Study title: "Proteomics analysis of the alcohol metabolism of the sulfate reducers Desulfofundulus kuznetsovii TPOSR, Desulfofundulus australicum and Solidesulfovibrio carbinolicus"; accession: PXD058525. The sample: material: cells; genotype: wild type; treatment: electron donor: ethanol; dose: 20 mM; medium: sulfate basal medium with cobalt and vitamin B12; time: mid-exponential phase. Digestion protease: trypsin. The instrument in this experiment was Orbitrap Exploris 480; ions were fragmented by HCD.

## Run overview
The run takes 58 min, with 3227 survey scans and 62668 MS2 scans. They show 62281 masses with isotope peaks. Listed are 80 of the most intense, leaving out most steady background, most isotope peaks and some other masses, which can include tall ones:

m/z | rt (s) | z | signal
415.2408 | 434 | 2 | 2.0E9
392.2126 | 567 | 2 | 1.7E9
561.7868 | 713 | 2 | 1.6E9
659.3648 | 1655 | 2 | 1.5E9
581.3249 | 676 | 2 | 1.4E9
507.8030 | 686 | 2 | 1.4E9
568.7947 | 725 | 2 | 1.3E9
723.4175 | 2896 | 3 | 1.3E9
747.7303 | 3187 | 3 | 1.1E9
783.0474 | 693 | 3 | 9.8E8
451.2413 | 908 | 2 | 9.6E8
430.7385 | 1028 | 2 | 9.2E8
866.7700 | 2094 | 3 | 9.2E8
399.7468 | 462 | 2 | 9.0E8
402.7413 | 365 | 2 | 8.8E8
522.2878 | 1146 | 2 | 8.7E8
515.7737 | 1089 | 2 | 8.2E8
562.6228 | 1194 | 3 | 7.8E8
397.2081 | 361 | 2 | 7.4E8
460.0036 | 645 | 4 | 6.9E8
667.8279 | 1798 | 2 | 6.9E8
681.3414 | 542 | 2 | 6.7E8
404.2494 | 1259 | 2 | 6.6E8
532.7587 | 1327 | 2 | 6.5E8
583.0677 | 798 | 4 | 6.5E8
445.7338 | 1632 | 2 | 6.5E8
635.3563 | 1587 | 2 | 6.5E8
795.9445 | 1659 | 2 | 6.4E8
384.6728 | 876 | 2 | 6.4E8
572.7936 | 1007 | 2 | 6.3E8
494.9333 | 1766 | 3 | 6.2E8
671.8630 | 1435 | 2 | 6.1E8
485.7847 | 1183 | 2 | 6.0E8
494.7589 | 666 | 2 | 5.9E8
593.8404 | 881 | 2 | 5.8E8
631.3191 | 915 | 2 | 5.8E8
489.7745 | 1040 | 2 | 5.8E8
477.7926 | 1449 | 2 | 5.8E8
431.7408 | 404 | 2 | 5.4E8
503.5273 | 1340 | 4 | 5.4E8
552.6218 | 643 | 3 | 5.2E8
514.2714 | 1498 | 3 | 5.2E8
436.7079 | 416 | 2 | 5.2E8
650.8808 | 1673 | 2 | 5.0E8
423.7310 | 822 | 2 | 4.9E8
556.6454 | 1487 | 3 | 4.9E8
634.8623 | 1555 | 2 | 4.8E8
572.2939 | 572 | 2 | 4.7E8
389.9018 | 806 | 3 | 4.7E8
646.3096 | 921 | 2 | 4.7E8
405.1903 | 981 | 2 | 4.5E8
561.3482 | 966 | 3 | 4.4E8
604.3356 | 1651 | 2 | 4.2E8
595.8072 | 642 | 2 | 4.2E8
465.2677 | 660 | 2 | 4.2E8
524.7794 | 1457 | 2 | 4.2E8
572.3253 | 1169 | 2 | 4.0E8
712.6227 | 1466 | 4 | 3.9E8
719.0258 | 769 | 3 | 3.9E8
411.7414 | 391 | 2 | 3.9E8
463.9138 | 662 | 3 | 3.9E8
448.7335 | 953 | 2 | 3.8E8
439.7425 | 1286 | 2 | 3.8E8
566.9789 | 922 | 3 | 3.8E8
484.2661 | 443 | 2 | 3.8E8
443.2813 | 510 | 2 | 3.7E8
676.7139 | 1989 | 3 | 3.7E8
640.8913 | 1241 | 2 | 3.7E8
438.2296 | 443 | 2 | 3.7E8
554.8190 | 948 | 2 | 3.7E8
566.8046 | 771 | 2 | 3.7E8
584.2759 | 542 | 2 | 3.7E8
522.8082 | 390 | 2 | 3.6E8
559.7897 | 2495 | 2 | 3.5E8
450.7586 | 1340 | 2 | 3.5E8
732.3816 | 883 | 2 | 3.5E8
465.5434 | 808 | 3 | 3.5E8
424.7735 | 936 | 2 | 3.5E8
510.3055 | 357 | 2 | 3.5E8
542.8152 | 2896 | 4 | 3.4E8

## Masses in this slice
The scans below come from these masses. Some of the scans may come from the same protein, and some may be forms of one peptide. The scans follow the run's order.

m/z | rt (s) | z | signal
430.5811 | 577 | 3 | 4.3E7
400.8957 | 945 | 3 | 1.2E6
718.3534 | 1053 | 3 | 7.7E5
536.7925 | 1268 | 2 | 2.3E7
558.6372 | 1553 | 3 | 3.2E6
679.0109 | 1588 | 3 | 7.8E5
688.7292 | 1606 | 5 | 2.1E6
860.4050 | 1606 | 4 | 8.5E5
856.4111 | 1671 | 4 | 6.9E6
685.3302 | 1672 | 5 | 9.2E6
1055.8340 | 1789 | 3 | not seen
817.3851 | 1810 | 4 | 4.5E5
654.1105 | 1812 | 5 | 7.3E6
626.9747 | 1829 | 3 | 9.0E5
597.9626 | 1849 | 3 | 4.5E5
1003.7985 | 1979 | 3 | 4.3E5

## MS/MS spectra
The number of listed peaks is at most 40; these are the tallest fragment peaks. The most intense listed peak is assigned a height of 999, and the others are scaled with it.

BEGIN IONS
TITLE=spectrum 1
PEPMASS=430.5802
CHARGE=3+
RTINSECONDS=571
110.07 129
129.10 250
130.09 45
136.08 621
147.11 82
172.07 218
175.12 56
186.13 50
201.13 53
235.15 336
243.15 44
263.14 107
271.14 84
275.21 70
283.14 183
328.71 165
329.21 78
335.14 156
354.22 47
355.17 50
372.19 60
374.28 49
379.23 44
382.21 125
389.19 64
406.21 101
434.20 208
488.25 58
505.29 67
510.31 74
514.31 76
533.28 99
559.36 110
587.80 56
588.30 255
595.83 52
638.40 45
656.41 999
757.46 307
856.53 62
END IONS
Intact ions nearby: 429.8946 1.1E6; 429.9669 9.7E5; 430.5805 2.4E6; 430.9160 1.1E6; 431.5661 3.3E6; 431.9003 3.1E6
Fragment ions:
147.11 y1 +K
275.21 y2 +K
374.28 y3 +V
559.36 y5 +GQ
656.41 y6 +P
328.71 y6++
757.46 y7 +T
379.23 y7++
856.53 y8 +V
514.31 y10++ +GN
595.83 y11++ +Y
263.14 b2 +VY
434.20 b4 +GN
533.28 b5 +V
129.10 y1-H2O
130.09 y1-NH3
235.15 a2
406.21 a4
172.07 int. GN
201.13 int. VT
271.14 int. GNV
283.14 int. PGQ
335.14 int. YGN
372.19 int. GNVT
382.21 int. PGQV
510.31 int. PGQVK
136.08 Imm-Y
Possible sequences:
#1 VYGNVTPGQVKK - 99%
Source protein: NAD(P)H-dependent oxidoreductase subunit E (C3Y92_00825, A0A4P6HX88, Solidesulfovibrio carbinolicus)

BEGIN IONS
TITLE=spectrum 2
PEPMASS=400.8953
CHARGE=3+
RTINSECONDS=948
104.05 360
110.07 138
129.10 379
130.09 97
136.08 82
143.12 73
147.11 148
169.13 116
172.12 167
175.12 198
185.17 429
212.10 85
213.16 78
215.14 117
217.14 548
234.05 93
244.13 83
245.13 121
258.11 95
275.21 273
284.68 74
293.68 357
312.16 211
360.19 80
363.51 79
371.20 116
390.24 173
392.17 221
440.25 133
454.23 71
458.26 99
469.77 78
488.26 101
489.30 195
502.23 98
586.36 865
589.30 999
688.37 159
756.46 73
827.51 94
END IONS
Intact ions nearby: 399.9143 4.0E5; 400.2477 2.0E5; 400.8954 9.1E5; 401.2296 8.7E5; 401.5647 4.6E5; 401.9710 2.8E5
Fragment ions:
147.11 y1 +K
275.21 y2 +K
390.24 y3 +D
489.30 y4 +V
586.36 y5 +P
293.68 y5++
756.46 y7 +GL
827.51 y8 +A
245.13 b2 +MI
502.23 b5 +EAG
129.10 y1-H2O
130.09 y1-NH3
284.68 y5-H2O++
469.77 y9-H2O++
217.14 a2
244.13 int. DK
258.11 int. EAG
312.16 int. PVD
371.20 int. IEAG
440.25 int. PVDK
104.05 Imm-M
Possible sequences:
#1 MIEAGLPVDKK - 99%
Source protein: Menaquinol oxidoreductase (C3Y92_18535, A0A4P6HPB2, Solidesulfovibrio carbinolicus)

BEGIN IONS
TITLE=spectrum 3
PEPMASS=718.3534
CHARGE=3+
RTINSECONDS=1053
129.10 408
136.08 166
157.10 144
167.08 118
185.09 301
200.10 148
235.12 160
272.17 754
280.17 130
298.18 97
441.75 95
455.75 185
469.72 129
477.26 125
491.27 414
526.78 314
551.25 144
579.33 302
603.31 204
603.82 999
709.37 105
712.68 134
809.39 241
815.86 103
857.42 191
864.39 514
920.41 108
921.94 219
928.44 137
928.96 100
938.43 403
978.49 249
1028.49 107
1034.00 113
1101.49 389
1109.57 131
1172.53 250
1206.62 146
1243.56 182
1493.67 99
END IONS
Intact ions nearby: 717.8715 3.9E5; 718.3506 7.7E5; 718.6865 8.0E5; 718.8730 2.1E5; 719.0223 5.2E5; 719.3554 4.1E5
Fragment ions:
579.33 y4
809.39 y6 +DD
938.43 y7 +E
469.72 y7++
1101.49 y8 +Y
551.25 y8++
1172.53 y9 +A
1243.56 y10 +A
1493.67 y12 +SY
815.86 y13++ +H
864.39 y14++ +P
928.44 y15++ +K
1028.49 y17++ +SI
185.09 b2 +PS
298.18 b3 +I
455.75 b8++
491.27 b9++ +A
526.78 b10++ +A
129.10 y1-H2O
920.41 y7-H2O
167.08 b2-H2O
280.17 b3-H2O
157.10 a2
712.68 p-NH3+++
136.08 Imm-Y
Possible sequences:
#1 PSIKPHSYAAYEDDFREK - 99%
Source protein: Menaquinol oxidoreductase (C3Y92_18535, A0A4P6HPB2, Solidesulfovibrio carbinolicus)

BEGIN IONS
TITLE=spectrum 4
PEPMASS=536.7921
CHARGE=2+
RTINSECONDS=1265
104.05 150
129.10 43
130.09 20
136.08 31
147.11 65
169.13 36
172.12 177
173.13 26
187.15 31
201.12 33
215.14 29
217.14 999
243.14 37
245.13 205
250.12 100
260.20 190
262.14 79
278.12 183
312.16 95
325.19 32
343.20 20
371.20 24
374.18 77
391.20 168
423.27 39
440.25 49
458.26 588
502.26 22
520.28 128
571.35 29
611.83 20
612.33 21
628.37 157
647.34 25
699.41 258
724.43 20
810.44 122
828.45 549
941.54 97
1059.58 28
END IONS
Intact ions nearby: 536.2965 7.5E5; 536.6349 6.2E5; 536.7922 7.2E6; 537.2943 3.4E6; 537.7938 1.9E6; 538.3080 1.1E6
Against scan 2, the neutral mass is about 128.09 Da lighter. The peaks in common include scan 2's b2 and y1. Moved by the same mass: scan 2's y3 to 262.14 (y2 here), y5 to 458.26 (y4 here), y7 to 628.37 (y6 here), y8 to 699.41 (y7 here).
Fragment ions:
147.11 y1 +K
262.14 y2 +D
458.26 y4 +PV
571.35 y5 +L
628.37 y6 +G
699.41 y7 +A
828.45 y8 +E
941.54 y9 +I
245.13 b2 +MI
374.18 b3 +E
129.10 y1-H2O
130.09 y1-NH3
343.20 y3-H2O
440.25 y4-H2O
810.44 y8-H2O
217.14 a2
215.14 int. IE-CO
243.14 int. IE
312.16 int. PVD
371.20 int. IEAG
104.05 Imm-M
Possible sequences:
#1 MIEAGLPVDK - 99%
Source protein: Menaquinol oxidoreductase (C3Y92_18535, A0A4P6HPB2, Solidesulfovibrio carbinolicus)

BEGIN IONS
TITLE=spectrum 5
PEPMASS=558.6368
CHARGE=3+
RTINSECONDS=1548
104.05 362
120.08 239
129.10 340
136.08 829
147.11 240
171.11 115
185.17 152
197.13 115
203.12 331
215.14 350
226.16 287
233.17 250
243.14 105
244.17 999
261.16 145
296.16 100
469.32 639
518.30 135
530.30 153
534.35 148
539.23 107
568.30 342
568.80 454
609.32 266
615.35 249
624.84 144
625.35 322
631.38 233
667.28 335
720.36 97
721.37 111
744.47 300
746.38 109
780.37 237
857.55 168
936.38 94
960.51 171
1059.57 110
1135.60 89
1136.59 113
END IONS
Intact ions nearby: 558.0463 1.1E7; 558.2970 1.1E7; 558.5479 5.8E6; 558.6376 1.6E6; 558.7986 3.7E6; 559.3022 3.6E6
Fragment ions:
147.11 y1 +K
244.17 y2 +P
609.32 y5 +PHM
746.38 y6 +H
960.51 y8 +TL
530.30 y9++ +V
615.35 y11++ +GI
243.14 b2 +EL
129.10 y1-H2O
226.16 y2-H2O
296.16 b3-H2O
215.14 a2
104.05 Imm-M
Possible sequences:
#1 ELAMGIVTLHPHMPK - 99%
Source protein: Menaquinol oxidoreductase (C3Y92_18535, A0A4P6HPB2, Solidesulfovibrio carbinolicus)

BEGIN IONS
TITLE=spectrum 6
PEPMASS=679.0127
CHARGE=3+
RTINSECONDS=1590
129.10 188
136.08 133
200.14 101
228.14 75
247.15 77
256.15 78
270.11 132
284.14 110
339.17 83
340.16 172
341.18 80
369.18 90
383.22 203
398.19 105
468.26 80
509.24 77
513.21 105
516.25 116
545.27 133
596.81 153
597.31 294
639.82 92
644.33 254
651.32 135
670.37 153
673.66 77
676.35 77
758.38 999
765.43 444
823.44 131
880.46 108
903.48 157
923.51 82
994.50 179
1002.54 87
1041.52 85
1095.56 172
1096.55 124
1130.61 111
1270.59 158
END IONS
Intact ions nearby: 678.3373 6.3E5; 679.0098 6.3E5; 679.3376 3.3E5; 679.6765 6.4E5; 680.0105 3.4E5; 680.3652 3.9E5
Fragment ions:
340.16 y3 +PHS
468.26 y4 +K
765.43 y7 +PSI
383.22 y7++
880.46 y8 +D
994.50 y9 +N
545.27 b4
644.33 b5 +V
758.38 b6 +N
1041.52 b8 +PW
1270.59 b10 +ND
341.18 b3-H2O
256.15 int. PW-CO
284.14 int. PW
398.19 int. NPW
513.21 int. PWND
Possible sequences:
#1 RAMWVNPWNDPSIKPHS - 90%
Source protein: Menaquinol oxidoreductase (C3Y92_18535, A0A4P6HPB2, Solidesulfovibrio carbinolicus)

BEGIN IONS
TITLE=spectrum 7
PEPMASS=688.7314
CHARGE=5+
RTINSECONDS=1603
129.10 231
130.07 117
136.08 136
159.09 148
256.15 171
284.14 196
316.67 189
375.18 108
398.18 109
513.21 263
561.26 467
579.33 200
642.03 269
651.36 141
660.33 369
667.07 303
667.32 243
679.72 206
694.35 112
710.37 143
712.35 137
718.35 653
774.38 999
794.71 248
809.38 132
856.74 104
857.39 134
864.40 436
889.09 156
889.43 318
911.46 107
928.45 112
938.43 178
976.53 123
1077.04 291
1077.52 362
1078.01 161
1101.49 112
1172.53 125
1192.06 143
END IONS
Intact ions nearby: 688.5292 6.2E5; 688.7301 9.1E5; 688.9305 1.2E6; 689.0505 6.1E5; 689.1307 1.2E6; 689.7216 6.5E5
Fragment ions:
579.33 y4
694.35 y5 +D
809.38 y6 +D
938.43 y7 +E
1101.49 y8 +Y
1172.53 y9 +A
864.40 y14++
928.45 y15++ +K
1077.04 y18++ +PSI
718.35 y18+++
794.71 y20+++ +ND
856.74 y21+++ +W
889.09 y22+++ +P
375.18 b3 +RAM[Oxidation]
561.26 b4 +W
660.33 b5 +V
774.38 b6 +N
129.10 y1-H2O
130.07 y2-NH3++
256.15 int. PW-CO
284.14 int. PW
398.18 int. NPW
513.21 int. PWND
136.08 Imm-Y
159.09 Imm-W
889.43 y22+++ M+1
Possible sequences:
#1 RAM[Oxidation]WVNPWNDPSIKPHSYAAYEDDFREK picked at isotope +1 - 90%
#2 RAMW[Oxidation]VNPWNDPSIKPHSYAAYEDDFREK picked at isotope +1 - 5%
Source protein: Menaquinol oxidoreductase (C3Y92_18535, A0A4P6HPB2, Solidesulfovibrio carbinolicus)

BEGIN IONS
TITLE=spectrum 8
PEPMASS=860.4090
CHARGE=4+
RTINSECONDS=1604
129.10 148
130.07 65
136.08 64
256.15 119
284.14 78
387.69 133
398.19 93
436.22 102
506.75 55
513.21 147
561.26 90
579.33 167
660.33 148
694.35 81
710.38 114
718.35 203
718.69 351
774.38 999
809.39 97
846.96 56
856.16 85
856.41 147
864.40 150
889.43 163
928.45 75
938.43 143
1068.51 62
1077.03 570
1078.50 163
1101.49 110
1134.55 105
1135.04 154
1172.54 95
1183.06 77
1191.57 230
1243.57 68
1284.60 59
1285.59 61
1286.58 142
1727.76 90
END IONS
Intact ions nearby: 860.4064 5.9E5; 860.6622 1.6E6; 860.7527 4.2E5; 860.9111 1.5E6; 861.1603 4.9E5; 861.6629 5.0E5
Relative to scan 3, this peptide measures about 1285.57 Da heavier. Shared peaks include scan 3's y4, y6, y7, y8, y9, y10, y14++ and y15++.
Fragment ions:
579.33 y4
694.35 y5 +D
809.39 y6 +D
938.43 y7 +E
1101.49 y8 +Y
1172.54 y9 +A
1243.57 y10 +A
1727.76 y14
864.40 y14++
928.45 y15++ +K
1077.03 y18++ +PSI
718.35 y18+++
1134.55 y19++ +D
1191.57 y20++ +N
1284.60 y21++ +W
561.26 b4
660.33 b5 +V
774.38 b6 +N
387.69 b6++
436.22 b7++ +P
1286.58 b10 +WND
129.10 y1-H2O
130.07 y2-NH3++
1068.51 y18-NH3++
1183.06 y20-NH3++
710.38 b6-CH4SO
856.16 p-NH3++++
256.15 int. PW-CO
284.14 int. PW
398.19 int. NPW
513.21 int. PWND
136.08 Imm-Y
718.69 y18+++ M+1
856.41 p-NH3++++ M+1
Possible sequences:
#1 RAM[Oxidation]WVNPWNDPSIKPHSYAAYEDDFREK - 99%
Source protein: Menaquinol oxidoreductase (C3Y92_18535, A0A4P6HPB2, Solidesulfovibrio carbinolicus)

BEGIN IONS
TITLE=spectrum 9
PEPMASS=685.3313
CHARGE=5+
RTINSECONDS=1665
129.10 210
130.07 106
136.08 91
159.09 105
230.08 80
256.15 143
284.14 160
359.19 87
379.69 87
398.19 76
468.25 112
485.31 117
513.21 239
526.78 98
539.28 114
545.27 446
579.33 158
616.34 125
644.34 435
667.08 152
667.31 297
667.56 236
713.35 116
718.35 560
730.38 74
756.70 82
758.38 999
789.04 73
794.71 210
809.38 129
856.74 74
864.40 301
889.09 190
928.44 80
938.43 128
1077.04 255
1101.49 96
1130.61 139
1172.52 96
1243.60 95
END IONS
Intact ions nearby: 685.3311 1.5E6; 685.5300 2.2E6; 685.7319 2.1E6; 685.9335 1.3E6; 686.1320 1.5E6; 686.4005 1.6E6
Compared with scan 8, the neutral mass is about 15.99 Da lighter. Recurring here: scan 8's y6, y7, y8, y9, y14++, y15++, y18++ and y18+++. Shifted by that mass, divided by the ion's charge: scan 8's b4 to 545.27, b5 to 644.34, b6 to 758.38, b6++ to 379.69.
Fragment ions:
579.33 y4
809.38 y6 +DD
938.43 y7 +E
1101.49 y8 +Y
1172.52 y9 +A
864.40 y14++
928.44 y15++ +K
1077.04 y18++ +PSI
718.35 y18+++
756.70 y19+++ +D
794.71 y20+++ +N
856.74 y21+++ +W
889.09 y22+++ +P
359.19 b3 +RAM
545.27 b4 +W
644.34 b5 +V
758.38 b6 +N
379.69 b6++
129.10 y1-H2O
130.07 y2-NH3++
616.34 a5
730.38 a6
230.08 int. ND
256.15 int. PW-CO
284.14 int. PW
398.19 int. NPW
513.21 int. PWND
136.08 Imm-Y
159.09 Imm-W
Possible sequences:
#1 RAMWVNPWNDPSIKPHSYAAYEDDFREK - 99%
Source protein: Menaquinol oxidoreductase (C3Y92_18535, A0A4P6HPB2, Solidesulfovibrio carbinolicus)

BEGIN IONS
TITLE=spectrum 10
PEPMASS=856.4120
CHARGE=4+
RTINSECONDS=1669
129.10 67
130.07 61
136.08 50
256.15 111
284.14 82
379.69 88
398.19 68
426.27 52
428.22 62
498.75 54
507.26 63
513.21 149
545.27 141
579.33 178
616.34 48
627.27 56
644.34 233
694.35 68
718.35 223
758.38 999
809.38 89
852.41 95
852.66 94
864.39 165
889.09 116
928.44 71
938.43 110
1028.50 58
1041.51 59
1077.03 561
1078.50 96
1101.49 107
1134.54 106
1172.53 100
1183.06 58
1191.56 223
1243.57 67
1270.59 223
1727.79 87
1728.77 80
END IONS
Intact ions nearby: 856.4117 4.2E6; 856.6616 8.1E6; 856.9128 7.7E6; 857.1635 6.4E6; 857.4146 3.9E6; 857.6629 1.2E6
Same neutral mass as scan 9, at another charge and at about the same time. The peaks in common include scan 9's y7, y8, y9, y14++, y15++, y18++, y18+++ and y22+++.
Fragment ions:
579.33 y4
694.35 y5 +D
809.38 y6 +D
938.43 y7 +E
1101.49 y8 +Y
1172.53 y9 +A
1243.57 y10 +A
1727.79 y14
864.39 y14++
928.44 y15++ +K
1028.50 y17++ +SI
1077.03 y18++ +P
718.35 y18+++
1134.54 y19++ +D
1191.56 y20++ +N
889.09 y22+++ +PW
545.27 b4
644.34 b5 +V
758.38 b6 +N
379.69 b6++
428.22 b7++ +P
1041.51 b8 +W
1270.59 b10 +ND
129.10 y1-H2O
1183.06 y20-NH3++
616.34 a5
256.15 int. PW-CO
284.14 int. PW
398.19 int. NPW
426.27 int. PSIK
513.21 int. PWND
136.08 Imm-Y
Possible sequences:
#1 RAMWVNPWNDPSIKPHSYAAYEDDFREK - 99%
Source protein: Menaquinol oxidoreductase (C3Y92_18535, A0A4P6HPB2, Solidesulfovibrio carbinolicus)

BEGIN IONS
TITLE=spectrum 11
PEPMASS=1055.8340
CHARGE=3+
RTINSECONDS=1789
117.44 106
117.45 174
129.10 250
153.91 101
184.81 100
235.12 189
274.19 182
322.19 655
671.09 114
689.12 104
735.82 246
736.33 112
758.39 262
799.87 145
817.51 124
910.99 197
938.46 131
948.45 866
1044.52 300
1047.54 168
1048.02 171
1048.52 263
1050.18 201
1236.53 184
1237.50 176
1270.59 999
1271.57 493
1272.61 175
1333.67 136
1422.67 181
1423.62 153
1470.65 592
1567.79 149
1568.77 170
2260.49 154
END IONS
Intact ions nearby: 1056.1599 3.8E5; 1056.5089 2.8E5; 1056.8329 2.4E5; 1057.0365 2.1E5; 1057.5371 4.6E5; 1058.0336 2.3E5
Relative to scan 10, this peptide measures about 257.14 Da lighter. The peaks in common include scan 10's b6 and b10. Shifted by that mass, divided by the ion's charge: that scan's y4 to 322.19 (y2 here), y14 to 1470.65 (y12 here), y14++ to 735.82 (y12++ here), y15++ to 799.87 (y13++ here), y18++ to 948.45 (y16++ here).
Fragment ions:
322.19 y2 +FR
1236.53 y10
1470.65 y12 +PH
735.82 y12++
799.87 y13++ +K
948.45 y16++ +PSI
758.39 b6
1270.59 b10
1567.79 b13 +PSI
1422.67 b24++
1050.18 p-NH3+++
235.12 int. PH
Possible sequences:
#1 RAMWVNPWNDPSIKPHSYAAYEDDFR - 60%
Source protein: Menaquinol oxidoreductase (C3Y92_18535, A0A4P6HPB2, Solidesulfovibrio carbinolicus), if the peptide is right

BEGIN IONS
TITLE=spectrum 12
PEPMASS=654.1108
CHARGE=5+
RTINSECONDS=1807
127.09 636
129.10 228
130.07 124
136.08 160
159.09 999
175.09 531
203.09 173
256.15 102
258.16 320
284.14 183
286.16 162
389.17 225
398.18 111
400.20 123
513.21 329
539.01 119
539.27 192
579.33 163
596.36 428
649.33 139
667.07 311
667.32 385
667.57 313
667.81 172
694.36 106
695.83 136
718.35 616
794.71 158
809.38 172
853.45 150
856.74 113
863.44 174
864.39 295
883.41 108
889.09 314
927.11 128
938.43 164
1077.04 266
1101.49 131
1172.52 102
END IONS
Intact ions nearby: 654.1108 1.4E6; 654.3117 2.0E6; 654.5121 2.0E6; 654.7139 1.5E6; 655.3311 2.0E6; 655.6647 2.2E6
Compared with scan 10, this peptide measures about 156.10 Da lighter. Recurring here: scan 10's y5, y6, y7, y8, y9, y14++, y18+++ and y22+++. Shifted by that mass: that scan's b4 to 389.17 (b3 here).
Fragment ions:
579.33 y4
694.36 y5 +D
809.38 y6 +D
938.43 y7 +E
1101.49 y8 +Y
1172.52 y9 +A
864.39 y14++
718.35 y18+++
794.71 y20+++ +ND
856.74 y21+++ +W
889.09 y22+++ +P
927.11 y23+++ +N
203.09 b2 +AM
389.17 b3 +W
129.10 y1-H2O
175.09 a2
256.15 int. PW-CO
258.16 int. WV-CO
284.14 int. PW
286.16 int. WV
398.18 int. NPW
400.20 int. WVN
513.21 int. PWND
136.08 Imm-Y
159.09 Imm-W
Possible sequences:
#1 AMWVNPWNDPSIKPHSYAAYEDDFREK - 99%
Source protein: Menaquinol oxidoreductase (C3Y92_18535, A0A4P6HPB2, Solidesulfovibrio carbinolicus)

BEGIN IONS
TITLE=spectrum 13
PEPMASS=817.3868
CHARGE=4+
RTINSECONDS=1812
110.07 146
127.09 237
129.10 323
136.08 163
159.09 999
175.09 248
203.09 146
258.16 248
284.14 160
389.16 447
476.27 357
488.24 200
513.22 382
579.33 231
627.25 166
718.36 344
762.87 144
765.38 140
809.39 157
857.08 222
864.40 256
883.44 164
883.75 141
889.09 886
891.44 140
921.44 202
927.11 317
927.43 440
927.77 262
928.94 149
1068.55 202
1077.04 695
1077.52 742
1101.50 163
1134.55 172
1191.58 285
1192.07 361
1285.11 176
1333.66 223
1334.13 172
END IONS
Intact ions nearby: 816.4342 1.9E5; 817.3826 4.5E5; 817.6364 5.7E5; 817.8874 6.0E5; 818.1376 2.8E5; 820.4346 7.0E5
Same neutral mass as scan 12, in a different charge state and at about the same time. Shared peaks include that scan's b3, y4, y6, y8, y14++, y18+++, y22+++ and y23+++.
Fragment ions:
579.33 y4
809.39 y6 +DD
1101.50 y8 +YE
864.40 y14++
1077.04 y18++
718.36 y18+++
1134.55 y19++ +D
1191.58 y20++ +N
889.09 y22+++ +PW
927.11 y23+++ +N
203.09 b2 +AM
389.16 b3 +W
488.24 b4 +V
129.10 y1-H2O
175.09 a2
284.14 int. PW
513.22 int. PWND
110.07 Imm-H
136.08 Imm-Y
159.09 Imm-W
Possible sequences:
#1 AMWVNPWNDPSIKPHSYAAYEDDFREK - 90%
Source protein: Menaquinol oxidoreductase (C3Y92_18535, A0A4P6HPB2, Solidesulfovibrio carbinolicus)

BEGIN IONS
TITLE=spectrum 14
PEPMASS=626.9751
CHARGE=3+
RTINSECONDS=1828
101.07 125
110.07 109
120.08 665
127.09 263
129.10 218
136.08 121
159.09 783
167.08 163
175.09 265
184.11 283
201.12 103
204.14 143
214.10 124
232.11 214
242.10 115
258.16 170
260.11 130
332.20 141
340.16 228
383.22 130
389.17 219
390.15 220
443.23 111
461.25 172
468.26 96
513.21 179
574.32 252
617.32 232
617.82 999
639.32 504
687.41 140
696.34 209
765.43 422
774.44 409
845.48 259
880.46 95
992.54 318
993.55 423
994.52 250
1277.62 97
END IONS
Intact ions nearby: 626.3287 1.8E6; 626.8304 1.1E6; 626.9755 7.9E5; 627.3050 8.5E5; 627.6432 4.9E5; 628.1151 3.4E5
Compared with scan 6, the neutral mass is about 156.11 Da lighter. Shared peaks include scan 6's y3, y4, y7, y7++ and y8.
Fragment ions:
340.16 y3 +PHS
468.26 y4 +K
765.43 y7 +PSI
383.22 y7++
880.46 y8 +D
1277.62 y11 +PWN
639.32 y11++
696.34 y12++ +N
389.17 b3 +AMW
175.09 a2
513.21 int. PWND
110.07 Imm-H
159.09 Imm-W
Possible sequences:
#1 AMWVNPWNDPSIKPHS - 90%
Source protein: Menaquinol oxidoreductase (C3Y92_18535, A0A4P6HPB2, Solidesulfovibrio carbinolicus)

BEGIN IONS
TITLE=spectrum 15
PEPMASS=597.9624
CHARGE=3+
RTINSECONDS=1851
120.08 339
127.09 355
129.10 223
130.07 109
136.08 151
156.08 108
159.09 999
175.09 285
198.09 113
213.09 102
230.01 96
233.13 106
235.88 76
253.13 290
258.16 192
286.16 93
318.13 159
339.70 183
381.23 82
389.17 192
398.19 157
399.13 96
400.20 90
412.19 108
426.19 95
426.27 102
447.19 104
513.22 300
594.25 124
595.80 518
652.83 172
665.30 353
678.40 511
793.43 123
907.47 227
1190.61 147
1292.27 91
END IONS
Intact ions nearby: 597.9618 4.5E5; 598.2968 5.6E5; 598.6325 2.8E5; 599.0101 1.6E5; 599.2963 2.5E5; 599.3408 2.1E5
Compared with scan 14, the neutral mass is about 87.04 Da lighter. The peaks in common include that scan's b3. Shifted by that mass, divided by the ion's charge: that scan's y3 to 253.13 (y2 here), y4 to 381.23 (y3 here), y7 to 678.40 (y6 here), y7++ to 339.70 (y6++ here), y8 to 793.43 (y7 here).
Fragment ions:
156.08 y1 +H
253.13 y2 +P
381.23 y3 +K
678.40 y6 +PSI
339.70 y6++
793.43 y7 +D
907.47 y8 +N
1190.61 y10 +PW
595.80 y10++
652.83 y11++ +N
389.17 b3 +AMW
175.09 a2
213.09 int. DP
258.16 int. WV-CO
286.16 int. WV
318.13 int. MW
398.19 int. NPW
400.20 int. WVN
513.22 int. PWND
159.09 Imm-W
Possible sequences:
#1 AMWVNPWNDPSIKPH - 99%
Source protein: Menaquinol oxidoreductase (C3Y92_18535, A0A4P6HPB2, Solidesulfovibrio carbinolicus)

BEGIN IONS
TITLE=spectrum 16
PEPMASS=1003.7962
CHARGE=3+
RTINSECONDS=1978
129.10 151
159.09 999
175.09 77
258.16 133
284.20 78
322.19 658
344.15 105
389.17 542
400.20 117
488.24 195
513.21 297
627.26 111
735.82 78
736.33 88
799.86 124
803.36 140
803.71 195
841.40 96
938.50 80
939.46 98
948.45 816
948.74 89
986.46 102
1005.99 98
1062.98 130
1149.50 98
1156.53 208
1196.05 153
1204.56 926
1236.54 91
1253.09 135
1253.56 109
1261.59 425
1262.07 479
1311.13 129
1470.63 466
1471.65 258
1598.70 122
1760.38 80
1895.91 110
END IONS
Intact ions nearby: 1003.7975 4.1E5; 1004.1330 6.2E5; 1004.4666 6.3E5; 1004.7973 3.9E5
Against scan 13, the neutral mass is about 257.15 Da lighter. Recurring here: that scan's b3 and b4. Moved by the same mass, divided by the ion's charge: scan 13's y4 to 322.19 (y2 here), y14++ to 735.82 (y12++ here), y18++ to 948.45 (y16++ here), y19++ to 1005.99 (y17++ here), y20++ to 1062.98 (y18++ here).
Fragment ions:
322.19 y2 +FR
1149.50 y9
1236.54 y10 +S
1470.63 y12 +PH
735.82 y12++
1598.70 y13 +K
799.86 y13++
1895.91 y16 +PSI
948.45 y16++
1005.99 y17++ +D
1062.98 y18++ +N
1204.56 y20++ +PW
1261.59 y21++ +N
1311.13 y22++ +V
389.17 b3 +AMW
488.24 b4 +V
939.46 y16-H2O++
1196.05 y20-NH3++
1253.09 y21-NH3++
1156.53 b20-NH3++
175.09 a2
400.20 int. WVN
513.21 int. PWND
159.09 Imm-W
736.33 y12++ M+1
Possible sequences:
#1 AMWVNPWNDPSIKPHSYAAYEDDFR - 90%
Source protein: Menaquinol oxidoreductase (C3Y92_18535, A0A4P6HPB2, Solidesulfovibrio carbinolicus)

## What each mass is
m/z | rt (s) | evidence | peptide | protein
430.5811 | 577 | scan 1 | VYGNVTPGQVKK | NAD(P)H-dependent oxidoreductase subunit E (A0A4P6HX88)
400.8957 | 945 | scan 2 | MIEAGLPVDKK | Menaquinol oxidoreductase (A0A4P6HPB2)
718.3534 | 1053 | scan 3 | PSIKPHSYAAYEDDFREK | Menaquinol oxidoreductase (A0A4P6HPB2)
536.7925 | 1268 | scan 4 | MIEAGLPVDK | Menaquinol oxidoreductase (A0A4P6HPB2)
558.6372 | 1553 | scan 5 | ELAMGIVTLHPHMPK | Menaquinol oxidoreductase (A0A4P6HPB2)
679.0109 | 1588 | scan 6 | RAMWVNPWNDPSIKPHS | Menaquinol oxidoreductase (A0A4P6HPB2)
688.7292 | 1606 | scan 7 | RAM[Oxidation]WVNPWNDPSIKPHSYAAYEDDFREK picked at isotope +1 (site uncertain) | Menaquinol oxidoreductase (A0A4P6HPB2)
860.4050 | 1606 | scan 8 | RAM[Oxidation]WVNPWNDPSIKPHSYAAYEDDFREK | Menaquinol oxidoreductase (A0A4P6HPB2)
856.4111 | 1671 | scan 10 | RAMWVNPWNDPSIKPHSYAAYEDDFREK | Menaquinol oxidoreductase (A0A4P6HPB2)
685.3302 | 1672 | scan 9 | RAMWVNPWNDPSIKPHSYAAYEDDFREK | Menaquinol oxidoreductase (A0A4P6HPB2)
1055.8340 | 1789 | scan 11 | RAMWVNPWNDPSIKPHSYAAYEDDFR (uncertain) | Menaquinol oxidoreductase (A0A4P6HPB2), if the peptide is right
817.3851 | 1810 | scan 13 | AMWVNPWNDPSIKPHSYAAYEDDFREK | Menaquinol oxidoreductase (A0A4P6HPB2)
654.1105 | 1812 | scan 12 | AMWVNPWNDPSIKPHSYAAYEDDFREK | Menaquinol oxidoreductase (A0A4P6HPB2)
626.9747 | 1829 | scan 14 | AMWVNPWNDPSIKPHS | Menaquinol oxidoreductase (A0A4P6HPB2)
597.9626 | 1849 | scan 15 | AMWVNPWNDPSIKPH | Menaquinol oxidoreductase (A0A4P6HPB2)
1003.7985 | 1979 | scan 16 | AMWVNPWNDPSIKPHSYAAYEDDFR | Menaquinol oxidoreductase (A0A4P6HPB2)

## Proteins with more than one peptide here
- Scans 2, 3, 4, 5, 6, 7, 8, 9, 10, 12, 13, 14, 15 and 16: 10 peptides of Menaquinol oxidoreductase (C3Y92_18535, A0A4P6HPB2, Solidesulfovibrio carbinolicus). These scans cover residues 234-248 and 294-332 of its 333 residues. Scan 11 may belong here too.